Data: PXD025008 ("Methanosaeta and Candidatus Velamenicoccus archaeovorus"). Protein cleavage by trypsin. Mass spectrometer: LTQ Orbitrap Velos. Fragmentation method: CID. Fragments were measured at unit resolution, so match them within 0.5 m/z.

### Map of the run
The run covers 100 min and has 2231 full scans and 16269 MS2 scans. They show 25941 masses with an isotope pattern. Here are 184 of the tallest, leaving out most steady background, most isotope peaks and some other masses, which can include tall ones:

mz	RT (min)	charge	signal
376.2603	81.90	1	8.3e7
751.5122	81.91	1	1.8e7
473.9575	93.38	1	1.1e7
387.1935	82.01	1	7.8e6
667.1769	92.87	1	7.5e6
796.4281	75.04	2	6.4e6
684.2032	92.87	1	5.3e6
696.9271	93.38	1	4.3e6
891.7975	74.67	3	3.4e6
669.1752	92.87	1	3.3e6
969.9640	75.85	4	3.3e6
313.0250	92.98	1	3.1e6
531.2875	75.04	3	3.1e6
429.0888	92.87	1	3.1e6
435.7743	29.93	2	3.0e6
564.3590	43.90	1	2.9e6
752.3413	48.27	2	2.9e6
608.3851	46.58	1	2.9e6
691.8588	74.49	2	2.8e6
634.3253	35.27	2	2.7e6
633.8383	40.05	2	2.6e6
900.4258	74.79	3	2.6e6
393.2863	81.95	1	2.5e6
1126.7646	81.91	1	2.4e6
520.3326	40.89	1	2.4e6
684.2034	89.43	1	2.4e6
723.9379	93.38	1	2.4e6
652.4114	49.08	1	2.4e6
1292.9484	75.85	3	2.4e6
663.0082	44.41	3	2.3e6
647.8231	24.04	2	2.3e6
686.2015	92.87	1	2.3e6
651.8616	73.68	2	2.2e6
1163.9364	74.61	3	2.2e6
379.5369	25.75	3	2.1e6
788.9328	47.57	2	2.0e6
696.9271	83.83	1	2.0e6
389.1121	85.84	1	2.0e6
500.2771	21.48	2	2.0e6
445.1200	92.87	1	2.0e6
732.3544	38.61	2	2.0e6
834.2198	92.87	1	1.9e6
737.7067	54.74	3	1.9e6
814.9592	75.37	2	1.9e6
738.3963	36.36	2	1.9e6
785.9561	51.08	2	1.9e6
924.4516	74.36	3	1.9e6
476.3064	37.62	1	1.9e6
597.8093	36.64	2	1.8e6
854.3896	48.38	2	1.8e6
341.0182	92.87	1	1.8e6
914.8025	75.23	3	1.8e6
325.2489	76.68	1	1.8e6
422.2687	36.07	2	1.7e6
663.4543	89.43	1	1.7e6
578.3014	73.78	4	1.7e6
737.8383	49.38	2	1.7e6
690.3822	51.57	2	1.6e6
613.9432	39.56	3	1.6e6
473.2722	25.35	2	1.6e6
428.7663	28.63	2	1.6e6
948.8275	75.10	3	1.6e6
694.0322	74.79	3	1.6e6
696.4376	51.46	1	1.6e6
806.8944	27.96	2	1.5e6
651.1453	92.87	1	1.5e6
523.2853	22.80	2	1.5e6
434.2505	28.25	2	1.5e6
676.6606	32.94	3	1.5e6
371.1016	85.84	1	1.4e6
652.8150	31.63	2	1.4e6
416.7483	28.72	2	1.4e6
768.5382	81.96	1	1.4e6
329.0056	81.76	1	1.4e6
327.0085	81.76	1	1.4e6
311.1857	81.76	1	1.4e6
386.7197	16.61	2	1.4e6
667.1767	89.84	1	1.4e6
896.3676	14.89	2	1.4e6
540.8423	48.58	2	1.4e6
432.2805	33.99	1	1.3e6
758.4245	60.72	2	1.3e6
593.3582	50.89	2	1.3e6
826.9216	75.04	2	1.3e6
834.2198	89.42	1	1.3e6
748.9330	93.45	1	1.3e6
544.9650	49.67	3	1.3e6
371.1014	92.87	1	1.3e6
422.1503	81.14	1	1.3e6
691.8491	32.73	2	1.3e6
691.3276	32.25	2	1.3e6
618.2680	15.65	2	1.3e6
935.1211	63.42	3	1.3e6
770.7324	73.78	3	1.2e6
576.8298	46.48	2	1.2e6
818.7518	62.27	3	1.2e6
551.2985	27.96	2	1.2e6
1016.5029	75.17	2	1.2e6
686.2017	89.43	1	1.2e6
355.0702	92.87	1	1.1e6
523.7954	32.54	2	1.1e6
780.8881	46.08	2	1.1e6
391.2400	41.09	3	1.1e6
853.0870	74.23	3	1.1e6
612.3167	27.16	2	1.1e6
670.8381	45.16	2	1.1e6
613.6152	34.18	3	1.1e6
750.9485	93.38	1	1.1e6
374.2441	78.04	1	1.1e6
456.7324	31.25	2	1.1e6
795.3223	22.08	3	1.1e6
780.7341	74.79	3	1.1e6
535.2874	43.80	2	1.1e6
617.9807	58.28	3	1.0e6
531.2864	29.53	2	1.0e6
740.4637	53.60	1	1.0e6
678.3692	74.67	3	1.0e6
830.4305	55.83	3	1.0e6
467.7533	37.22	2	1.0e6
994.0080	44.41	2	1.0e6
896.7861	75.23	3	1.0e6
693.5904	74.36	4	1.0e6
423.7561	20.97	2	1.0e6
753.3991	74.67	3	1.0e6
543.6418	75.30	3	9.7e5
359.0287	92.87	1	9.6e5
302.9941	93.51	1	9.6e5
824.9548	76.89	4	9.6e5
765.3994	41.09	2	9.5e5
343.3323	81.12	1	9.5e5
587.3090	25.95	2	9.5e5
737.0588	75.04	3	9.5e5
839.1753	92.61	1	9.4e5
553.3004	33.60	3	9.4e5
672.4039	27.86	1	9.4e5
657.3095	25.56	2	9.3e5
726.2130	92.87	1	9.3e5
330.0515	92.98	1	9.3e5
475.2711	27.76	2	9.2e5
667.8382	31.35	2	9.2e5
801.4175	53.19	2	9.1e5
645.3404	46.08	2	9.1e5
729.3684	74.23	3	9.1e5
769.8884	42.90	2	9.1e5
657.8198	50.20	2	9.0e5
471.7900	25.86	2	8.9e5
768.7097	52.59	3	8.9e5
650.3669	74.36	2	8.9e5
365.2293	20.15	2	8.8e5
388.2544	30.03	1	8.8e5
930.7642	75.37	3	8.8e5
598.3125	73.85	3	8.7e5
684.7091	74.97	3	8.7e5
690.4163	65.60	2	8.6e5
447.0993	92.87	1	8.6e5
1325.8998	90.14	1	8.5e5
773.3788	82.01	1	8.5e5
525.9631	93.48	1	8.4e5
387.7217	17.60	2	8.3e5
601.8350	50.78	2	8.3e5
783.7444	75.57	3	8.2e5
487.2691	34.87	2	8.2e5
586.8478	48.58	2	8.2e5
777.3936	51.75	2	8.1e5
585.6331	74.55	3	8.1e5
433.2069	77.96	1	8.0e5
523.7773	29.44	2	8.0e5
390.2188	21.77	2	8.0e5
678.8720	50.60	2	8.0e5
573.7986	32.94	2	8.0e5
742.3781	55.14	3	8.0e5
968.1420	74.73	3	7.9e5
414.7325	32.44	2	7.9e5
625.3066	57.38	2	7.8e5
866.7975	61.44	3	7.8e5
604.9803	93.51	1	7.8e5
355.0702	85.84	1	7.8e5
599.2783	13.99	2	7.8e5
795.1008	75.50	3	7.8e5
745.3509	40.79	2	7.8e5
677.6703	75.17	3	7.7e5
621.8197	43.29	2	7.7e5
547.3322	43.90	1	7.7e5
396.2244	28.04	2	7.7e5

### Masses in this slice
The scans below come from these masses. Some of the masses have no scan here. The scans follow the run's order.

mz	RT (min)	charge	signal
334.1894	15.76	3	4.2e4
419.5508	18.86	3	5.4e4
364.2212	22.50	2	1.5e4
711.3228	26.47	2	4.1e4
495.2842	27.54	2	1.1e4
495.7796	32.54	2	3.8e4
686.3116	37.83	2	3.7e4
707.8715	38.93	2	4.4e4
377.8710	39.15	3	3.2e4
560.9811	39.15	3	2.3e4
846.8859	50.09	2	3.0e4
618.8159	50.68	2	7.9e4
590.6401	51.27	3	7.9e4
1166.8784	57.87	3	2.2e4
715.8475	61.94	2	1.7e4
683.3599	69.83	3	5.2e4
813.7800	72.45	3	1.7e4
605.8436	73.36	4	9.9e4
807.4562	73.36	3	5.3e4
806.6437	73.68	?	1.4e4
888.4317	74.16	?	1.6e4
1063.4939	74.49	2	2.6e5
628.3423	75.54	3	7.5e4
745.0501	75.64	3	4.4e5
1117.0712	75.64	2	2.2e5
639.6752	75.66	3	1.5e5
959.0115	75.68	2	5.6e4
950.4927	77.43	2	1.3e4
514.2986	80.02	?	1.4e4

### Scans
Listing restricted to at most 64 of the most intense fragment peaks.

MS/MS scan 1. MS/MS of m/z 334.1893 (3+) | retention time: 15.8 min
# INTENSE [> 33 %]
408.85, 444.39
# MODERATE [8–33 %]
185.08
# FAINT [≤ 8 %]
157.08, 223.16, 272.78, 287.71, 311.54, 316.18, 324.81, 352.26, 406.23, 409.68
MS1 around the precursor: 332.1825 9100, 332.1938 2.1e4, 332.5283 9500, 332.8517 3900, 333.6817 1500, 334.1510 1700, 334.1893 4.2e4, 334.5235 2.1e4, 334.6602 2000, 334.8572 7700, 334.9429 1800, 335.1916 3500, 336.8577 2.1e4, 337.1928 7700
Peak assignments: b2 = 185.08, y3^2 = 223.16, y5^2 = 352.26, y6^2 = 408.85, y7^2 = 444.39
Plausible peptides:
- LALEENRR (confident)

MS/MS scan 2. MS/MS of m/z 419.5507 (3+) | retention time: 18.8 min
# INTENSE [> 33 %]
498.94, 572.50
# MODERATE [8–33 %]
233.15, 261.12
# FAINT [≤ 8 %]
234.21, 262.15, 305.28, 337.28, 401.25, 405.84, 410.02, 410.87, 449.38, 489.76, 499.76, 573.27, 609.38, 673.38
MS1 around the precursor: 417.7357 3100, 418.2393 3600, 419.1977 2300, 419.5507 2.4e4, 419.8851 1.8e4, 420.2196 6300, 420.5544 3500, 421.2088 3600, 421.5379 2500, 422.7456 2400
Peak assignments: a2 = 233.15, b2 = 261.12, y6^2 = 337.28, y7^2 = 405.84, y8^2 = 449.38, y9^2 = 498.94, y10^2 = 572.50, y6 = 673.38
Plausible peptides:
- IFVSHPADTNR (confident)

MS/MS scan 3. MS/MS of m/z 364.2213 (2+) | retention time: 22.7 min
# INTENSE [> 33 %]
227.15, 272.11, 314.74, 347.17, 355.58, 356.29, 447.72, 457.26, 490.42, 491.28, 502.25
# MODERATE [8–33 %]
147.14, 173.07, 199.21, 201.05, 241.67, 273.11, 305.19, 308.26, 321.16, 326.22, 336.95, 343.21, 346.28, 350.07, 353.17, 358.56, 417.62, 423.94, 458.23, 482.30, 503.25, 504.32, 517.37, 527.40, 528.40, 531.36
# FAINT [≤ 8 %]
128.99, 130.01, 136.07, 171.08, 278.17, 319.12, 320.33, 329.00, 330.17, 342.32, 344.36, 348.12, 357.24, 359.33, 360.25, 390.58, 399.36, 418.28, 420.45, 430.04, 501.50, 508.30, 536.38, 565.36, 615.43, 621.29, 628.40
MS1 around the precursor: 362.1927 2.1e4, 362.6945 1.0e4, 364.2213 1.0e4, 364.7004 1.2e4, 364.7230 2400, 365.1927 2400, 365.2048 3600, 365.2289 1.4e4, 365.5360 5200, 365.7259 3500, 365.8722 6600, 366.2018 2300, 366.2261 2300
Peak assignments: no assignments
Plausible peptides: no confident match

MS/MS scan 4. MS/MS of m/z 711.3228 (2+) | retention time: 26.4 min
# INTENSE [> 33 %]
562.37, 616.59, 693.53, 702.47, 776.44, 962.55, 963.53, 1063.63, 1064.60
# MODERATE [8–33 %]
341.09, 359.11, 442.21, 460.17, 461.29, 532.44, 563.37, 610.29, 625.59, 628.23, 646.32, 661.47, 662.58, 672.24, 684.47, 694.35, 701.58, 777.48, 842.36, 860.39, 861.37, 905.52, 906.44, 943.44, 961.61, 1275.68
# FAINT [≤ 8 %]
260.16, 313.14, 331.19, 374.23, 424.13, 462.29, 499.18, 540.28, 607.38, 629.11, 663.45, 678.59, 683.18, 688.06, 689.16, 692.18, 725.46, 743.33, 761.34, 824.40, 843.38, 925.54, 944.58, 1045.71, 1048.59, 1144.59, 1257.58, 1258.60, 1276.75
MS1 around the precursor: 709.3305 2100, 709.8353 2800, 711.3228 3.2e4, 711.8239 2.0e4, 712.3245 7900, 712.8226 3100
Peak assignments: y2 = 260.16, a4 = 331.19, b4-18 = 341.09, b4 = 359.11, y3 = 374.23, b5-18 = 442.21, b5 = 460.17, y4 = 461.29, y4 M+1 = 462.29, b6-18 = 499.18, y10^2 = 532.44, y5 = 562.37, y5 M+1 = 563.37, y12-18^2 = 616.59, y12^2 = 625.59, b7-18 = 628.23, b7-18 M+1 = 629.11, b7 = 646.32, y6 = 661.47, y6 M+1 = 662.58, precursor-18^2 = 702.47, b8-18 = 743.33, b8 = 761.34, y7 = 776.44, y7 M+1 = 777.48, b9-18 = 842.36, b9 = 860.39, b9 M+1 = 861.37, y8 = 905.52, y8 M+1 = 906.44, b10-18 = 943.44, y9 = 962.55, y9 M+1 = 963.53, y10-18 = 1045.71, b11 = 1048.59, y10 = 1063.63, y10 M+1 = 1064.60, b12-18 = 1144.59, b13-18 = 1257.58, b13 = 1275.68, b13 M+1 = 1276.75
Plausible peptides:
- GDGETGEDVTSNIK (confident)

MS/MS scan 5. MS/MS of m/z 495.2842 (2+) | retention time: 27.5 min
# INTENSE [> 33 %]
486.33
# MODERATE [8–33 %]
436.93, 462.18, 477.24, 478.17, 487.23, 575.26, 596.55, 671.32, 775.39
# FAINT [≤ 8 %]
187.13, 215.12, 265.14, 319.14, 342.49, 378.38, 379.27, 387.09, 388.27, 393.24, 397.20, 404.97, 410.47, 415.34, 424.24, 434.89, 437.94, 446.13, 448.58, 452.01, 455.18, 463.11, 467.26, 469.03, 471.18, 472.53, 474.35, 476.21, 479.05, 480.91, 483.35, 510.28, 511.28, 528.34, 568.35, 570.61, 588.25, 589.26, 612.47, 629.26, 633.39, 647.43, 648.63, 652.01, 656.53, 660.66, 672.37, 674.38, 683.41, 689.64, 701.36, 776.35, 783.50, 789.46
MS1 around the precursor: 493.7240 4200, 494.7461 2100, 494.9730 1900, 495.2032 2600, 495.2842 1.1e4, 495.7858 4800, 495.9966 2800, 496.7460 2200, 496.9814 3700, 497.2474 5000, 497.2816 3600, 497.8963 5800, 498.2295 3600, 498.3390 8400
Peak assignments: b2 = 215.12, b4-18 = 397.20, y5 = 462.18, y5 M+1 = 463.11, precursor-18^2 = 486.33, b5-18 = 510.28, b5-18 M+1 = 511.28, b5 = 528.34, y6 = 575.26, y7 = 674.38, y8 = 775.39, y8 M+1 = 776.35
Plausible peptides:
- TLTVLGSNGK (fairly confident)

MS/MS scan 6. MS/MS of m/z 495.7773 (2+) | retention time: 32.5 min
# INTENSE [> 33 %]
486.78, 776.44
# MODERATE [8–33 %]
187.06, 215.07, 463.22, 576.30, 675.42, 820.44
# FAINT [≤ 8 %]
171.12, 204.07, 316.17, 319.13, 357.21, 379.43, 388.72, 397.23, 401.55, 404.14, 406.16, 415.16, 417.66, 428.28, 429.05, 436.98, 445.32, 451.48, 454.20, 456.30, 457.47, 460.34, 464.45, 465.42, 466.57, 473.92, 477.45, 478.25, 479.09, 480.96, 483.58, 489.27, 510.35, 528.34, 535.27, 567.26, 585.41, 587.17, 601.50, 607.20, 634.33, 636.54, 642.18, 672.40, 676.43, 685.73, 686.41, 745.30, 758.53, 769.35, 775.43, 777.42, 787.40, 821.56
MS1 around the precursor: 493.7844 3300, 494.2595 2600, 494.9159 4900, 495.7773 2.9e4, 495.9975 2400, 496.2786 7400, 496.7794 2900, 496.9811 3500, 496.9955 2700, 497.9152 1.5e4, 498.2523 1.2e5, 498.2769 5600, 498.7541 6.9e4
Peak assignments: a2 or y2-17 = 187.06, y2 = 204.07, b2 = 215.07, b3 = 316.17, y3 = 319.13, y8^2 = 388.72, b4-18 = 397.23, y4 = 406.16, b4 = 415.16, y5 = 463.22, precursor-18^2 = 486.78, b5-18 = 510.35, b5 = 528.34, b6-18 = 567.26, y6 = 576.30, y7 = 675.42, y7 M+1 = 676.43, y8 = 776.44, y8 M+1 = 777.42
Plausible peptides:
- TLTVLGSN[+0.9840]GK (confident)

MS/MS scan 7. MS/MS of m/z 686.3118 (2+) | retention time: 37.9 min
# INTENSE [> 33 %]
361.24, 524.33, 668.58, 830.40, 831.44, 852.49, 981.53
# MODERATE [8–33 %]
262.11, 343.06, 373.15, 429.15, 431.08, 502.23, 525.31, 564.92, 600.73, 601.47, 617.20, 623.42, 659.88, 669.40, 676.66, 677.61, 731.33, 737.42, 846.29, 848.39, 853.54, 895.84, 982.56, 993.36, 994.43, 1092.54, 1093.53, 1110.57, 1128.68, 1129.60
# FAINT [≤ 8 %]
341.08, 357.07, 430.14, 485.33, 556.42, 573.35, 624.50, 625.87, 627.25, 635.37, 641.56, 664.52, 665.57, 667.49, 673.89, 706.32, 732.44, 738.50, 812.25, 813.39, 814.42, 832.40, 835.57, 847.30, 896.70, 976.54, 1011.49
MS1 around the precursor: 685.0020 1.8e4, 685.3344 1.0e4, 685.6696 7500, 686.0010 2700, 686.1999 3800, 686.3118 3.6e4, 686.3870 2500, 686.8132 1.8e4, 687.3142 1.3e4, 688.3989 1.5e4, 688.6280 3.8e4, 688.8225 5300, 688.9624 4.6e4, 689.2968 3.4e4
Peak assignments: y2 = 262.11, y3 = 361.24, b3-18 = 373.15, b4-18 = 502.23, y4 = 524.33, y4 M+1 = 525.31, y9^2 = 564.92, b5-18 = 617.20, y5 = 623.42, y5 M+1 = 624.50, b5 = 635.37, precursor-18^2 = 677.61, b6-18 = 731.33, y6 = 737.42, y6 M+1 = 738.50, b7-18 = 830.40, b7-18 M+1 = 831.44, b7 = 848.39, y7 = 852.49, y7 M+1 = 853.54, y8 = 981.53, y8 M+1 = 982.56, b8-18 = 993.36, b8 = 1011.49, b9-18 = 1092.54, b9 = 1110.57, y9 = 1128.68, y9 M+1 = 1129.60
Plausible peptides:
- ENFEDNVYVSR (confident)

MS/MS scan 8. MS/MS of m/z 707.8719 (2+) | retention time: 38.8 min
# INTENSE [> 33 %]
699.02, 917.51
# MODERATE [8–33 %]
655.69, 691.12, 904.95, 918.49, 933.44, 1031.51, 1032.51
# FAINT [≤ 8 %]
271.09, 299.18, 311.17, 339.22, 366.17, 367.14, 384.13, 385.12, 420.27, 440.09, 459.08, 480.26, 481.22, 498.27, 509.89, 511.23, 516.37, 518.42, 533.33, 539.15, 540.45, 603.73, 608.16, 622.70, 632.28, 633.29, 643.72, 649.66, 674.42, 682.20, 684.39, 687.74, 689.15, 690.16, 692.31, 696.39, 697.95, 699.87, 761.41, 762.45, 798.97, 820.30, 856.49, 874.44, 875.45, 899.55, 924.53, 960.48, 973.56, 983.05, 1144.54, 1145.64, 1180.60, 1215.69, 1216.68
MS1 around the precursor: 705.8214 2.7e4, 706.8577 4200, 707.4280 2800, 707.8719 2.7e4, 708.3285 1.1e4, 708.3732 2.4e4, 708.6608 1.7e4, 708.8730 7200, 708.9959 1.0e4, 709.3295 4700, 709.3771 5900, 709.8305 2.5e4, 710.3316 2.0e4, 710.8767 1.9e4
Peak assignments: b4-17 = 367.14, b4 = 384.13, y4 = 420.27, b5-18 = 480.26, b5-17 = 481.22, b5 = 498.27, y5 = 533.33, a7 = 696.39, precursor-18^2 = 699.02, y9 = 917.51, y9 M+1 = 918.49, y10 = 1031.51, y10 M+1 = 1032.51, y11 = 1144.54, y11 M+1 = 1145.64, y12 = 1215.69, y12 M+1 = 1216.68
Plausible peptides:
- QAAINPEGTIMAAK (confident)

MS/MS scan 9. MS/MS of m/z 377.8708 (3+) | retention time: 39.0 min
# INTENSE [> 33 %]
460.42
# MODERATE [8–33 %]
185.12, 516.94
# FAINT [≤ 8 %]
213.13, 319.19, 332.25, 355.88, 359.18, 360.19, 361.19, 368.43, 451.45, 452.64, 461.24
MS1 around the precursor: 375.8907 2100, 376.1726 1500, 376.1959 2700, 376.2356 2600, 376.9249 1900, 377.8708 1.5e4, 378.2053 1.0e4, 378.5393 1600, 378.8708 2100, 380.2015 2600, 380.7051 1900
Peak assignments: a2 = 185.12, b2 = 213.13, y7-18^2 = 451.45, y7^2 = 460.42, y8^2 = 516.94
Plausible peptides:
- VLFETVHMR (fairly confident)

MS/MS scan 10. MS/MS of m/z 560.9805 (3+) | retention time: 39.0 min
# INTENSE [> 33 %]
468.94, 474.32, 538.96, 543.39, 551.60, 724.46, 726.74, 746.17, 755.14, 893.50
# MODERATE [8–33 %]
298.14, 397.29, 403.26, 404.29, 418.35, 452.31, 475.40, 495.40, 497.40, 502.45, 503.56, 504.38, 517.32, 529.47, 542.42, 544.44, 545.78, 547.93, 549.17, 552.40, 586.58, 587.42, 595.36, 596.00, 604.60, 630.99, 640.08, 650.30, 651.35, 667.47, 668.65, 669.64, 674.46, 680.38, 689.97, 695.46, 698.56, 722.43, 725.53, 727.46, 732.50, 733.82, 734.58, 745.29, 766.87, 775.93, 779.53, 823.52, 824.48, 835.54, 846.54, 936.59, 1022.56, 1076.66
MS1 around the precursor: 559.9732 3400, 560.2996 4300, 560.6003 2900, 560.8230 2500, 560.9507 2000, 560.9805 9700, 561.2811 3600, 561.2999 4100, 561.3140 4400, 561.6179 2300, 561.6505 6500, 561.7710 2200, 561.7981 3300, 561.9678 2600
Peak assignments: y3 = 403.26, b8^2 = 418.35, b9^2 = 468.94, y4 = 474.32, y4 M+1 = 475.40, b11-18^2 = 538.96, b11^2 = 547.93, y5 = 587.42, b12-18^2 or a6 = 595.36, b12^2 = 604.60, b13^2 = 640.08, y6 = 674.46, y13^2 = 698.56, b7 = 722.43, y7-18 = 727.46, y7 = 745.29, y14^2 = 755.14, b8 = 835.54, y8 = 846.54, b9 = 936.59
Plausible peptides:
- TAIAEHVITASIAQQK (confident)

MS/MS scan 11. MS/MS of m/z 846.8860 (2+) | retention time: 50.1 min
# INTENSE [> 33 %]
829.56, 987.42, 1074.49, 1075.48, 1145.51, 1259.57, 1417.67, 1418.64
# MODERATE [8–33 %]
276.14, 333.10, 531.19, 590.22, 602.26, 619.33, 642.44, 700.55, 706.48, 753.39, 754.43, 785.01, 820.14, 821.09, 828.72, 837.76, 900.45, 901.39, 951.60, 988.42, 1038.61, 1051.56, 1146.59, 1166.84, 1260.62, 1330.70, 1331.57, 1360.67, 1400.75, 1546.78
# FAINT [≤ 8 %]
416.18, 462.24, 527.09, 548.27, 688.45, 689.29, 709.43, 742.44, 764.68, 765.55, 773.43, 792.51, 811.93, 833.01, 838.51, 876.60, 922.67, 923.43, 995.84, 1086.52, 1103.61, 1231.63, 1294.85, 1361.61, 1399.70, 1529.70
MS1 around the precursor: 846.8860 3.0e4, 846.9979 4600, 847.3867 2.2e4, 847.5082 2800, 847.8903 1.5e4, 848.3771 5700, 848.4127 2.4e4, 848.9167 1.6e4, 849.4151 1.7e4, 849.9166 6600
Peak assignments: b2 = 276.14, y2 = 333.10, b4-18 = 416.18, y3 = 462.24, b5-17 = 531.19, b5 = 548.27, y4 = 590.22, b6-17 = 602.26, b6 = 619.33, b7-18 = 688.45, b7-17 = 689.29, y12-18^2 = 700.55, y12^2 = 709.43, y5 = 753.39, y5 M+1 = 754.43, y13^2 = 773.43, precursor-18^2 = 837.76, y6 = 900.45, y6 M+1 = 901.39, b9-17 = 923.43, y7 = 987.42, y7 M+1 = 988.42, y8 = 1074.49, y8 M+1 = 1075.48, b10-17 = 1086.52, b10 = 1103.61, y9 = 1145.51, y9 M+1 = 1146.59, b11 = 1231.63, y10 = 1259.57, y10 M+1 = 1260.62, y11 = 1330.70, y11 M+1 = 1331.57, b12 = 1360.67, b12 M+1 = 1361.61, y12-18 = 1399.70, y12 = 1417.67, y12 M+1 = 1418.64, b13-17 = 1529.70, b13 = 1546.78
Plausible peptides:
- FQSANASSFYQEWK (confident)

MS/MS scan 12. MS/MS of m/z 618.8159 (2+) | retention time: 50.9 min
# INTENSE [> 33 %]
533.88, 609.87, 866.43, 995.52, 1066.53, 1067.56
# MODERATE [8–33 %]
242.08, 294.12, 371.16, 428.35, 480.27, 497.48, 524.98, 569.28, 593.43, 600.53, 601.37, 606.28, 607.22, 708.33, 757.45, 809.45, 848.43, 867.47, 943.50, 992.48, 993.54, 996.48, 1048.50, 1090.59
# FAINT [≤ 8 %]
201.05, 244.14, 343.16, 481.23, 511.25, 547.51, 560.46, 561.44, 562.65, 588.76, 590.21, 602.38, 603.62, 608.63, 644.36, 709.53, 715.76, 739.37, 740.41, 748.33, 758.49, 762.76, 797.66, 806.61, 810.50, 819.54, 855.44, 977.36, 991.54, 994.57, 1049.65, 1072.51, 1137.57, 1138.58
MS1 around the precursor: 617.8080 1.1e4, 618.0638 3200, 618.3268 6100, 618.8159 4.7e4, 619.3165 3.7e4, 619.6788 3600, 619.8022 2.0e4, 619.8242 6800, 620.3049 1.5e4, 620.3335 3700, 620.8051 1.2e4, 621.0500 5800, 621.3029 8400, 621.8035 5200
Peak assignments: b3 = 242.08, y2 = 294.12, a4 = 343.16, b4 = 371.16, b5 = 428.35, y3 = 480.27, y3 M+1 = 481.23, b6-18 = 511.25, y9-18^2 = 524.98, y9^2 = 533.88, y10^2 = 569.28, y4 = 593.43, precursor-18^2 = 609.87, b7 = 644.36, y5 = 708.33, b8-18 = 739.37, b8 = 757.45, b8 M+1 = 758.49, y6 = 809.45, y6 M+1 = 810.50, y7-18 = 848.43, y7 = 866.43, y7 M+1 = 867.47, b9 = 943.50, y8-18 = 977.36, y8 = 995.52, y8 M+1 = 996.48, y9-18 = 1048.50, y9 = 1066.53, y9 M+1 = 1067.56, b10-18 = 1072.51, b10 = 1090.59, y10 = 1137.57, y10 M+1 = 1138.58
Plausible peptides:
- VAAEGTDIWFK (confident)

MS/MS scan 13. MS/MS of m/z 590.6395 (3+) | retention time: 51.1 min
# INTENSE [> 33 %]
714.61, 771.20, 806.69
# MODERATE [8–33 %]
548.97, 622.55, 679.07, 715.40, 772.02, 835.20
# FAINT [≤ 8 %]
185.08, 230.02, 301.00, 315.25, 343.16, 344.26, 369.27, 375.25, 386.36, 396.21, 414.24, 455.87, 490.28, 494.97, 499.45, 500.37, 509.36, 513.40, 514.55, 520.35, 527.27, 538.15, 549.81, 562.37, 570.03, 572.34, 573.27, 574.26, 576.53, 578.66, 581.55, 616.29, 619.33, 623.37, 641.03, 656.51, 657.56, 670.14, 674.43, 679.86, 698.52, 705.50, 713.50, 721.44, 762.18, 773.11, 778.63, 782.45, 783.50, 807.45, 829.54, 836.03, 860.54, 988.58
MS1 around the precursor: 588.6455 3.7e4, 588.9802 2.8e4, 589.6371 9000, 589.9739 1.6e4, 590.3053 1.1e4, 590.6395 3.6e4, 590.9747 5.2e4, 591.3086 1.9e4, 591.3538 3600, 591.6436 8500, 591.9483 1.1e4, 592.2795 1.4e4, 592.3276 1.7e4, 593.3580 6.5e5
Peak assignments: b3 = 230.02, a4 = 315.25, b4 = 343.16, b5 = 414.24, y7^2 = 455.87, y4 = 490.28, b6-18 = 509.36, b6 = 527.27, y9^2 = 548.97, b11^2 = 576.53, y5 = 619.33, y10^2 = 622.55, b12^2 = 641.03, b7 = 674.43, y11^2 = 679.07, y12-18^2 = 705.50, y12^2 = 714.61, y13^2 = 771.20, y6 = 782.45, y6 M+1 = 783.50, y14^2 = 806.69, y15^2 = 835.20, b10 = 988.58
Plausible peptides:
- TGAIALFGEKYEDTVR (confident)

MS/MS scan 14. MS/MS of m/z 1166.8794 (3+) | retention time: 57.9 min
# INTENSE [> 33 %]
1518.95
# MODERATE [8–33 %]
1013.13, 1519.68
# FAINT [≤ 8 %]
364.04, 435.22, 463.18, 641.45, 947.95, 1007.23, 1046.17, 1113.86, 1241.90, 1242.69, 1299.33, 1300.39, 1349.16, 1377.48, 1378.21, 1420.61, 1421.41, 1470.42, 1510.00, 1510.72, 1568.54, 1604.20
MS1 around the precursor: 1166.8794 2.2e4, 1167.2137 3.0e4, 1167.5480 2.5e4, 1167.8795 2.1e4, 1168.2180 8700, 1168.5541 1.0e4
Peak assignments: b4 = 463.18, y28^3 = 1013.13, y29^3 = 1046.17, y22^2 = 1241.90, y23^2 = 1299.33, y25^2 = 1377.48, y28^2 = 1518.95, b28-17^2 = 1519.68, y30^2 = 1604.20
Plausible peptides:
- YEAVPVSGVDNAAYYYSTYSEGKDEVPVSPNK (fairly confident)

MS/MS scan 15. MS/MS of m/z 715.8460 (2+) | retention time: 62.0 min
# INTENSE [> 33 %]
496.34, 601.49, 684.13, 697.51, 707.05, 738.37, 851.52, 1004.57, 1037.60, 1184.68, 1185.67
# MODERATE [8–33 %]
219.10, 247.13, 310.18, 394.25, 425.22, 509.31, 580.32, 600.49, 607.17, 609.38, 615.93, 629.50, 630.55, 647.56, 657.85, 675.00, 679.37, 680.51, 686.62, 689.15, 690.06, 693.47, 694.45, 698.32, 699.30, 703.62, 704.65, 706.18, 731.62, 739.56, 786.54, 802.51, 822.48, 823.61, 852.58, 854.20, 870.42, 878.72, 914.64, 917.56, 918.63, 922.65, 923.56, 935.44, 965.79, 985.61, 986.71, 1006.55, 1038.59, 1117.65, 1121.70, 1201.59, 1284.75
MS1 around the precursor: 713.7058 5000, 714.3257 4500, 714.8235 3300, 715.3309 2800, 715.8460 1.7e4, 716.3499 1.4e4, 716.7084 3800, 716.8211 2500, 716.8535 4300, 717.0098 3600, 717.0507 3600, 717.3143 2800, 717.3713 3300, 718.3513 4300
Peak assignments: a2 = 219.10, b2 = 247.13, y2 = 310.18, b3 = 394.25, y3 = 425.22, y4 = 496.34, b4 = 509.31, b5 = 580.32, y5 = 609.38, b6 = 693.47, b6 M+1 = 694.45, precursor-18^2 = 707.05, y6 = 738.37, y6 M+1 = 739.56, b7 = 822.48, b7 M+1 = 823.61, y7 = 851.52, y7 M+1 = 852.58, b8-18 = 917.56, b8-18 M+1 = 918.63, y8 = 922.65, y8 M+1 = 923.56, b8 = 935.44, b9 = 1006.55, y9 = 1037.60, y9 M+1 = 1038.59, b10 = 1121.70, y10 = 1184.68, y10 M+1 = 1185.67, b11 = 1284.75
Plausible peptides:
- M[+15.9949]VFDALEIADYK (confident)

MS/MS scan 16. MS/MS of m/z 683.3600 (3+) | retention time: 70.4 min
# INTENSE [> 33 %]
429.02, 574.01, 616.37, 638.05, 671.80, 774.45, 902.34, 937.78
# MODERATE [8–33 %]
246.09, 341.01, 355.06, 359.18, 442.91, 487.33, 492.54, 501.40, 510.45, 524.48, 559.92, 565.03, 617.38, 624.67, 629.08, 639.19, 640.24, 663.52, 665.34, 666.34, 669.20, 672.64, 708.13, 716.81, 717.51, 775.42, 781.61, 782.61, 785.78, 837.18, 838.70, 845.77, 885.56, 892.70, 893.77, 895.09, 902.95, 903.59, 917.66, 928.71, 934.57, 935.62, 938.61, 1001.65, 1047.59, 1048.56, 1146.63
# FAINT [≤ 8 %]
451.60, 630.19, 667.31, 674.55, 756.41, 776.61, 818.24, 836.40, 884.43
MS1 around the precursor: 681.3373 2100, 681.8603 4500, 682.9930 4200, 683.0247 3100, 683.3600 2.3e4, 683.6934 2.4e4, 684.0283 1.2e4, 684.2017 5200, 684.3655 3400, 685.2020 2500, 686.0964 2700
Peak assignments: y2 = 246.09, b3 or y3 = 359.18, y4 = 487.33, y9^2 = 501.40, b9^2 = 524.48, b10-18^2 = 565.03, b10^2 = 574.01, y5 = 616.37, y5 M+1 = 617.38, b11-18^2 = 629.08, b11^2 = 638.05, b13-18^2 = 708.13, b13^2 = 716.81, y7-18 = 756.41, y7 = 774.45, y7 M+1 = 775.42, b14^2 = 781.61, y15^2 or b15^2 = 845.77, y8-18 = 884.43, b16^2 or y8 = 902.34, b17-18^2 = 928.71, b8 = 934.57, b8 M+1 = 935.62, b17^2 = 937.78, y9 = 1001.65, b9 = 1047.59, b9 M+1 = 1048.56, b10 = 1146.63
Plausible peptides:
- TKEPDISYIVQSAEQIAR (confident)

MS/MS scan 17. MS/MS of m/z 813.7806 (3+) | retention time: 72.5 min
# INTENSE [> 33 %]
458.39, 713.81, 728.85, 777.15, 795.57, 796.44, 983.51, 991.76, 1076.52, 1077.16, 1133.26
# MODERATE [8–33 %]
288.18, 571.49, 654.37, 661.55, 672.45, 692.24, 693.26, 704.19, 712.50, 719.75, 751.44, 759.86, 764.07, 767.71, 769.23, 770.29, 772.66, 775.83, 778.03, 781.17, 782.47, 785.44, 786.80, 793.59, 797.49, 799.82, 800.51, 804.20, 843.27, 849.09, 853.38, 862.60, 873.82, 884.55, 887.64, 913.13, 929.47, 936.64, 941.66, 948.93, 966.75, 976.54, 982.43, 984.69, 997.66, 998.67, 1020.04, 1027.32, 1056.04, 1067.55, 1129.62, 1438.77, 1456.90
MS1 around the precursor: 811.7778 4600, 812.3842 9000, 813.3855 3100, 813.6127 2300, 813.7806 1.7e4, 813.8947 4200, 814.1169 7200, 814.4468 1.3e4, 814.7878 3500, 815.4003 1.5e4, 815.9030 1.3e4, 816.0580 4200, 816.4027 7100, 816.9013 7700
Peak assignments: y2 = 288.18, y4 = 458.39, y5 = 571.49, a6 or y6-18 = 654.37, y6 = 672.45, b13^2 = 712.50, y13^2 = 728.85, b14^2 = 777.15, y7-18 = 782.47, a7 = 785.44, b7-18 = 795.57, b7-17 = 796.44, b7-17 M+1 = 797.49, y7 = 800.51, b8 or b16^2 = 884.55, y8 = 887.64, b9 = 983.51, b9 M+1 = 984.69, b18^2 = 991.76, b19^2 = 1020.04, b20-18^2 = 1067.55, b20^2 = 1076.52, b21^2 = 1133.26, y13 = 1456.90
Plausible peptides:
- RPVESLMAVPLETESQTLGILR (confident)

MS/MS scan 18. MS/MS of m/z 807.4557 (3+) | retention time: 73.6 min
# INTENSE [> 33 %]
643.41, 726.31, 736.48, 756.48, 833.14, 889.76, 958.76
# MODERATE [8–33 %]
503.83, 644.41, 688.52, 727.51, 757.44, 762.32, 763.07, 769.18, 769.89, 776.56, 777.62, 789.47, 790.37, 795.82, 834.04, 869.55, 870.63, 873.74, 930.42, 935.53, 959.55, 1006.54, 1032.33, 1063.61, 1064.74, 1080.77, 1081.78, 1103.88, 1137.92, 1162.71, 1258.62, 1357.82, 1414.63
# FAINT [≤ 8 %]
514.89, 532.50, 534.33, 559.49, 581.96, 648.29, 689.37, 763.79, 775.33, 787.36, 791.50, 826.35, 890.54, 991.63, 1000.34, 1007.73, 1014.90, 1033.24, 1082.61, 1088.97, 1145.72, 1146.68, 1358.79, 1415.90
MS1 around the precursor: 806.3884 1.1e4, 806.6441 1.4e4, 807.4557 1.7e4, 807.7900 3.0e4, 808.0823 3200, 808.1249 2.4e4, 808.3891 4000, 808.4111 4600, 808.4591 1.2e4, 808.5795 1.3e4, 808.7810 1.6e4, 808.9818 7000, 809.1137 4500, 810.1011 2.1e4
Peak assignments: y10^2 = 503.83, y11^2 = 532.50, y12^2 = 581.96, y7 = 643.41, y7 M+1 = 644.41, y21^3 = 726.31, y8 = 756.48, y8 M+1 = 757.44, y22^3 = 769.18, b14^2 = 776.56, b15^2 = 833.14, y9 = 869.55, y9 M+1 = 870.63, y17^2 = 873.74, b16^2 = 889.76, y18^2 = 930.42, y19^2 = 958.76, y10 = 1006.54, y10 M+1 = 1007.73, y20^2 = 1032.33, y11 = 1063.61, y11 M+1 = 1064.74, y21^2 = 1088.97, b22^2 = 1137.92, y12 = 1162.71, b11 = 1258.62, b12 = 1357.82, b12 M+1 = 1358.79, b13 = 1414.63
Plausible peptides:
- DELFGLKENVIVGHLIPAGTGLK (confident)

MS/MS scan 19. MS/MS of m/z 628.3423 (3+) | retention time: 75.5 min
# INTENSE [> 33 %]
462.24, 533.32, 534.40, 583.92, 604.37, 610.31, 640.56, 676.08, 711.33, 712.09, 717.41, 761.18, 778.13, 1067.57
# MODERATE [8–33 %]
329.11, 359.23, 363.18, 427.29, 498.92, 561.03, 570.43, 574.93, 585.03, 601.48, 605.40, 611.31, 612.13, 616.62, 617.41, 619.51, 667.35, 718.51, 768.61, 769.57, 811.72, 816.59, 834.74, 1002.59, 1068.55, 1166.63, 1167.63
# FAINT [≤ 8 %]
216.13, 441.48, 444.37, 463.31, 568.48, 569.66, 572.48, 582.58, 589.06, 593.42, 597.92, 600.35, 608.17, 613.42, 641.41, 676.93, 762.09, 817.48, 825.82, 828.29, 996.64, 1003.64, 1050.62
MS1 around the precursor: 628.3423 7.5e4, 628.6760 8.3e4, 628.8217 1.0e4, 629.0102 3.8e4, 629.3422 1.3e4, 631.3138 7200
Peak assignments: b2 = 216.13, b3 = 329.11, y7^2 = 359.23, y3 = 363.18, y4 = 462.24, y4 M+1 = 463.31, b9^2 = 498.92, y5 = 533.32, b11-18^2 = 574.93, b11^2 = 583.92, y6 = 604.37, y6 M+1 = 605.40, b12^2 = 640.56, b13-18^2 or b13-17^2 = 667.35, b13^2 = 676.08, b14^2 = 711.33, y7 = 717.41, y7 M+1 = 718.51, b15^2 = 761.18, y15^2 = 778.13, b16^2 = 811.72, y8 = 816.59, y8 M+1 = 817.48, y16^2 = 834.74, b9 = 996.64, y10 = 1002.59, y10 M+1 = 1003.64, b10-17 = 1050.62, b10 = 1067.57, b10 M+1 = 1068.55, b11 = 1166.63, b11 M+1 = 1167.63
Plausible peptides:
- TNLPLNDIDAVLAAVTDK (confident)

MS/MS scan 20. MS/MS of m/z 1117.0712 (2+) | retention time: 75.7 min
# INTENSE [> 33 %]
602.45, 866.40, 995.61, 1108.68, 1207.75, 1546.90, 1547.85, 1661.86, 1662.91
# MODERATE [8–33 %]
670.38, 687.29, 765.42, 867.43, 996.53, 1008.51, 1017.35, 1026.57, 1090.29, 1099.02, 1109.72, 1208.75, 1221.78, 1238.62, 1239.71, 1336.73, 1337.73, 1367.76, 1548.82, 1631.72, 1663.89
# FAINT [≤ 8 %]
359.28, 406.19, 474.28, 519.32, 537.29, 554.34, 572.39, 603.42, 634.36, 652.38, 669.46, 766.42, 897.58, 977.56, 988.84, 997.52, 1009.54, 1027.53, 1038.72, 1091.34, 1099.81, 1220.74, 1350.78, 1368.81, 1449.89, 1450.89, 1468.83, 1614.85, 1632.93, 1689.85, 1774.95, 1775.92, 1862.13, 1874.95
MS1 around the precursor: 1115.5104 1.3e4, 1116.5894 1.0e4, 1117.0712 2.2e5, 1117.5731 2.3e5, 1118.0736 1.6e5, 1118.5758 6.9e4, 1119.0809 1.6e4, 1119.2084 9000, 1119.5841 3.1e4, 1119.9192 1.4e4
Peak assignments: y3 = 359.28, y4 = 474.28, b6-18 = 554.34, b6 = 572.39, y6 = 602.45, y6 M+1 = 603.42, b7-18 = 669.46, b7-17 = 670.38, b7 = 687.29, y7 = 765.42, y8 = 866.40, y8 M+1 = 867.43, b9 = 897.58, y9-18 = 977.56, y18^2 = 988.84, y9 = 995.61, y9 M+1 = 996.53, b10-18 = 1008.51, y19^2 = 1017.35, b10 = 1026.57, b10 M+1 = 1027.53, y10 = 1108.68, y10 M+1 = 1109.72, y11 = 1207.75, y11 M+1 = 1208.75, b12-18 = 1220.74, b12-17 = 1221.78, b12 = 1238.62, b12 M+1 = 1239.71, y12 = 1336.73, y12 M+1 = 1337.73, b13-17 = 1350.78, b13 = 1367.76, b13 M+1 = 1368.81, y13 = 1449.89, b14-18 = 1450.89, b14 = 1468.83, y14 = 1546.90, y14 M+1 = 1547.85, b15-17 = 1614.85, b15 = 1631.72, y15 = 1661.86, y15 M+1 = 1662.91, y16 = 1774.95, y16 M+1 = 1775.92, y17 = 1862.13, b18 = 1874.95
Plausible peptides:
- SLGNSIDPLEVIETYGADALR (confident)

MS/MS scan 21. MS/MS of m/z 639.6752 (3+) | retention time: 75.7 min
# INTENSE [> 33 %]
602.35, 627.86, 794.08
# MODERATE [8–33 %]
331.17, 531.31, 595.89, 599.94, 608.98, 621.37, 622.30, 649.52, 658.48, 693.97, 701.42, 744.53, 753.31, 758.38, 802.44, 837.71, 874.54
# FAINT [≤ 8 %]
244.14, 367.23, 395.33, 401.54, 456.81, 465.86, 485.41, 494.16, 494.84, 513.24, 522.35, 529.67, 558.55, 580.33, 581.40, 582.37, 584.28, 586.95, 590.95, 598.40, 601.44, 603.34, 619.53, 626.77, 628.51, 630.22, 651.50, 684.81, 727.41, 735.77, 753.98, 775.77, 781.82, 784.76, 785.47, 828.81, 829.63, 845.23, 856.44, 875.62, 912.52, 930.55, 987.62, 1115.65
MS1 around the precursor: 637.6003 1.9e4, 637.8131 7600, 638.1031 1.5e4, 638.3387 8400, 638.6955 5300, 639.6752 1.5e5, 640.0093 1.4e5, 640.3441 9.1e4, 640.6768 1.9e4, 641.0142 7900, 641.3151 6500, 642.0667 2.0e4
Peak assignments: y2 = 244.14, y3 = 331.17, y9^2 = 465.86, y10^2 = 522.35, y5 = 531.31, b5-18 = 580.33, y11^2 = 595.89, b5 = 598.40, b10-18^2 = 599.94, y6 = 602.35, y6 M+1 = 603.34, b10^2 = 608.98, b11-18^2 = 649.52, b11^2 = 658.48, b12^2 = 693.97, y7 = 701.42, b6 = 727.41, y13-18^2 = 744.53, y13^2 = 753.31, b13^2 = 758.38, b14^2 = 794.08, y8 = 802.44, b15^2 = 837.71, b7-18 = 856.44, b7 = 874.54, b7 M+1 = 875.62, y9-18 = 912.52, y9 = 930.55, b8 = 987.62, b9 = 1115.65
Plausible peptides:
- QIAVWEFLQTVAEASPK (confident)

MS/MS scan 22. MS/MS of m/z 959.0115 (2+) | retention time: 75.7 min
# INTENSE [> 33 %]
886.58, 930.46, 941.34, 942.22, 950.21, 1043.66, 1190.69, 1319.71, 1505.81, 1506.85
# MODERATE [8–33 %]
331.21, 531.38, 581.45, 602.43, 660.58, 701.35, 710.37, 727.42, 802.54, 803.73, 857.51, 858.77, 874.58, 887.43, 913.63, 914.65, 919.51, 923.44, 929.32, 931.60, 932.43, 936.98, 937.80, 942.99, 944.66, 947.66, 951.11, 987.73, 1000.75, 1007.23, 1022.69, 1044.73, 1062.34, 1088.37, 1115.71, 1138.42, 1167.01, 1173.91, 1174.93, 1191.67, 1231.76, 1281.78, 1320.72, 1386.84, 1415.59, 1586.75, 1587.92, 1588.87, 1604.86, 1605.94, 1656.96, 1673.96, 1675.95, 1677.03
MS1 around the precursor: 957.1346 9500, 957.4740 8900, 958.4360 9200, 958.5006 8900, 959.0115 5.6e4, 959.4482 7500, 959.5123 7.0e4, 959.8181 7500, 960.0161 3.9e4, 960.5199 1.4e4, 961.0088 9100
The same neutral mass as scan 21, at another charge and at about the same time. Recurring here: that scan's b8, b9, y3, y5, y6, y7, y8 and y9.
Peak assignments: y3 = 331.21, y5 = 531.38, b5-17 = 581.45, y6 = 602.43, y12^2 = 660.58, y7 = 701.35, b6-17 = 710.37, b6 = 727.42, y8 = 802.54, y8 M+1 = 803.73, b7-17 = 857.51, b7 = 874.58, y9 = 930.46, y9 M+1 = 931.60, precursor-18^2 = 950.21, b8 = 987.73, y10 = 1043.66, y10 M+1 = 1044.73, b9 = 1115.71, y11 = 1190.69, y11 M+1 = 1191.67, y12 = 1319.71, y12 M+1 = 1320.72, b12 = 1386.84, y13 = 1505.81, y13 M+1 = 1506.85, y14 = 1604.86, b15-17 = 1656.96, b15 = 1673.96, y15 = 1675.95, y15 M+1 = 1677.03
Plausible peptides:
- QIAVWEFLQTVAEASPK (confident)

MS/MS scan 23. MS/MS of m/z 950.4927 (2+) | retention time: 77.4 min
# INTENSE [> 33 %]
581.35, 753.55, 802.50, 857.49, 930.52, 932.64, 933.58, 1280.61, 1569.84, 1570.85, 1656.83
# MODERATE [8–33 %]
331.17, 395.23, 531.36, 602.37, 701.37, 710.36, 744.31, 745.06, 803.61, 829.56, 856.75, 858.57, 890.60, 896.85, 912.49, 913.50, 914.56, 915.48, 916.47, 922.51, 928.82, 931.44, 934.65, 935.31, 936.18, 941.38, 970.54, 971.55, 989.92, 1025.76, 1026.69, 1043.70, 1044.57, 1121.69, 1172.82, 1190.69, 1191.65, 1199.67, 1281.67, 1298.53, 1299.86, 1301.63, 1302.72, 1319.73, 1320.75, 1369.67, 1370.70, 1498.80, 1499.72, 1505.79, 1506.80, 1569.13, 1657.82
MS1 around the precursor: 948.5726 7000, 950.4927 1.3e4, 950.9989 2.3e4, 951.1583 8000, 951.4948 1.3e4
Compared with scan 21, the neutral mass is about 17.03 Da lighter. Recurring here: scan 21's y3, y5, y6, y7, y8, y9 and y13^2. Moved by the same mass: that scan's b5 to 581.35, b6 to 710.36, b7 to 857.49, b8 to 970.54.
Peak assignments: y3 = 331.17, b4 = 395.23, y5 = 531.36, b5 = 581.35, y6 = 602.37, y7 = 701.37, b6 = 710.36, y13^2 = 753.55, y8 = 802.50, y8 M+1 = 803.61, b7 = 857.49, b7 M+1 = 858.57, y9-18 = 912.49, y9 = 930.52, y9 M+1 = 931.44, precursor-18^2 = 941.38, b8 = 970.54, y10 = 1043.70, y10 M+1 = 1044.57, y11 = 1190.69, y11 M+1 = 1191.65, b10 = 1199.67, b11-18 = 1280.61, y12-17 = 1302.72, y12 = 1319.73, y12 M+1 = 1320.75, b12 = 1369.67, b12 M+1 = 1370.70, b13 = 1498.80, b13 M+1 = 1499.72, y13 = 1505.79, y13 M+1 = 1506.80, b14 = 1569.84, b14 M+1 = 1570.85, b15 = 1656.83, b15 M+1 = 1657.82
Plausible peptides:
- [-17.0265]-QIAVWEFLQTVAEASPK (confident)

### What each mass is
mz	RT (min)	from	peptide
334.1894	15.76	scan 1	LALEENRR
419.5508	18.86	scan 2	IFVSHPADTNR
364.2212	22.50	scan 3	not assigned
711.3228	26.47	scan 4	GDGETGEDVTSNIK
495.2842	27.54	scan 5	TLTVLGSNGK
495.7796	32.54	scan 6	TLTVLGSN[+0.9840]GK
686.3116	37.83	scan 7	ENFEDNVYVSR
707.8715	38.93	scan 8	QAAINPEGTIMAAK
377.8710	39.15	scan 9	VLFETVHMR
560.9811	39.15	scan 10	TAIAEHVITASIAQQK
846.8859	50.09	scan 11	FQSANASSFYQEWK
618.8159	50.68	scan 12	VAAEGTDIWFK
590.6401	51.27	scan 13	TGAIALFGEKYEDTVR
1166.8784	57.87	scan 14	YEAVPVSGVDNAAYYYSTYSEGKDEVPVSPNK
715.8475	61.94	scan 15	M[+15.9949]VFDALEIADYK
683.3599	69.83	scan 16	TKEPDISYIVQSAEQIAR
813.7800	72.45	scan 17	RPVESLMAVPLETESQTLGILR
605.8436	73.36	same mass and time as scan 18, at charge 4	DELFGLKENVIVGHLIPAGTGLK
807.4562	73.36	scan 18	DELFGLKENVIVGHLIPAGTGLK
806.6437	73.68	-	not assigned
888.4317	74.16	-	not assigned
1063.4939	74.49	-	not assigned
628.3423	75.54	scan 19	TNLPLNDIDAVLAAVTDK
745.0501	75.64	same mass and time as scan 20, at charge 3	SLGNSIDPLEVIETYGADALR
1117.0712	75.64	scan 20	SLGNSIDPLEVIETYGADALR
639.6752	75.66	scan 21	QIAVWEFLQTVAEASPK
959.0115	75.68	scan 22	QIAVWEFLQTVAEASPK
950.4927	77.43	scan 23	[-17.0265]-QIAVWEFLQTVAEASPK
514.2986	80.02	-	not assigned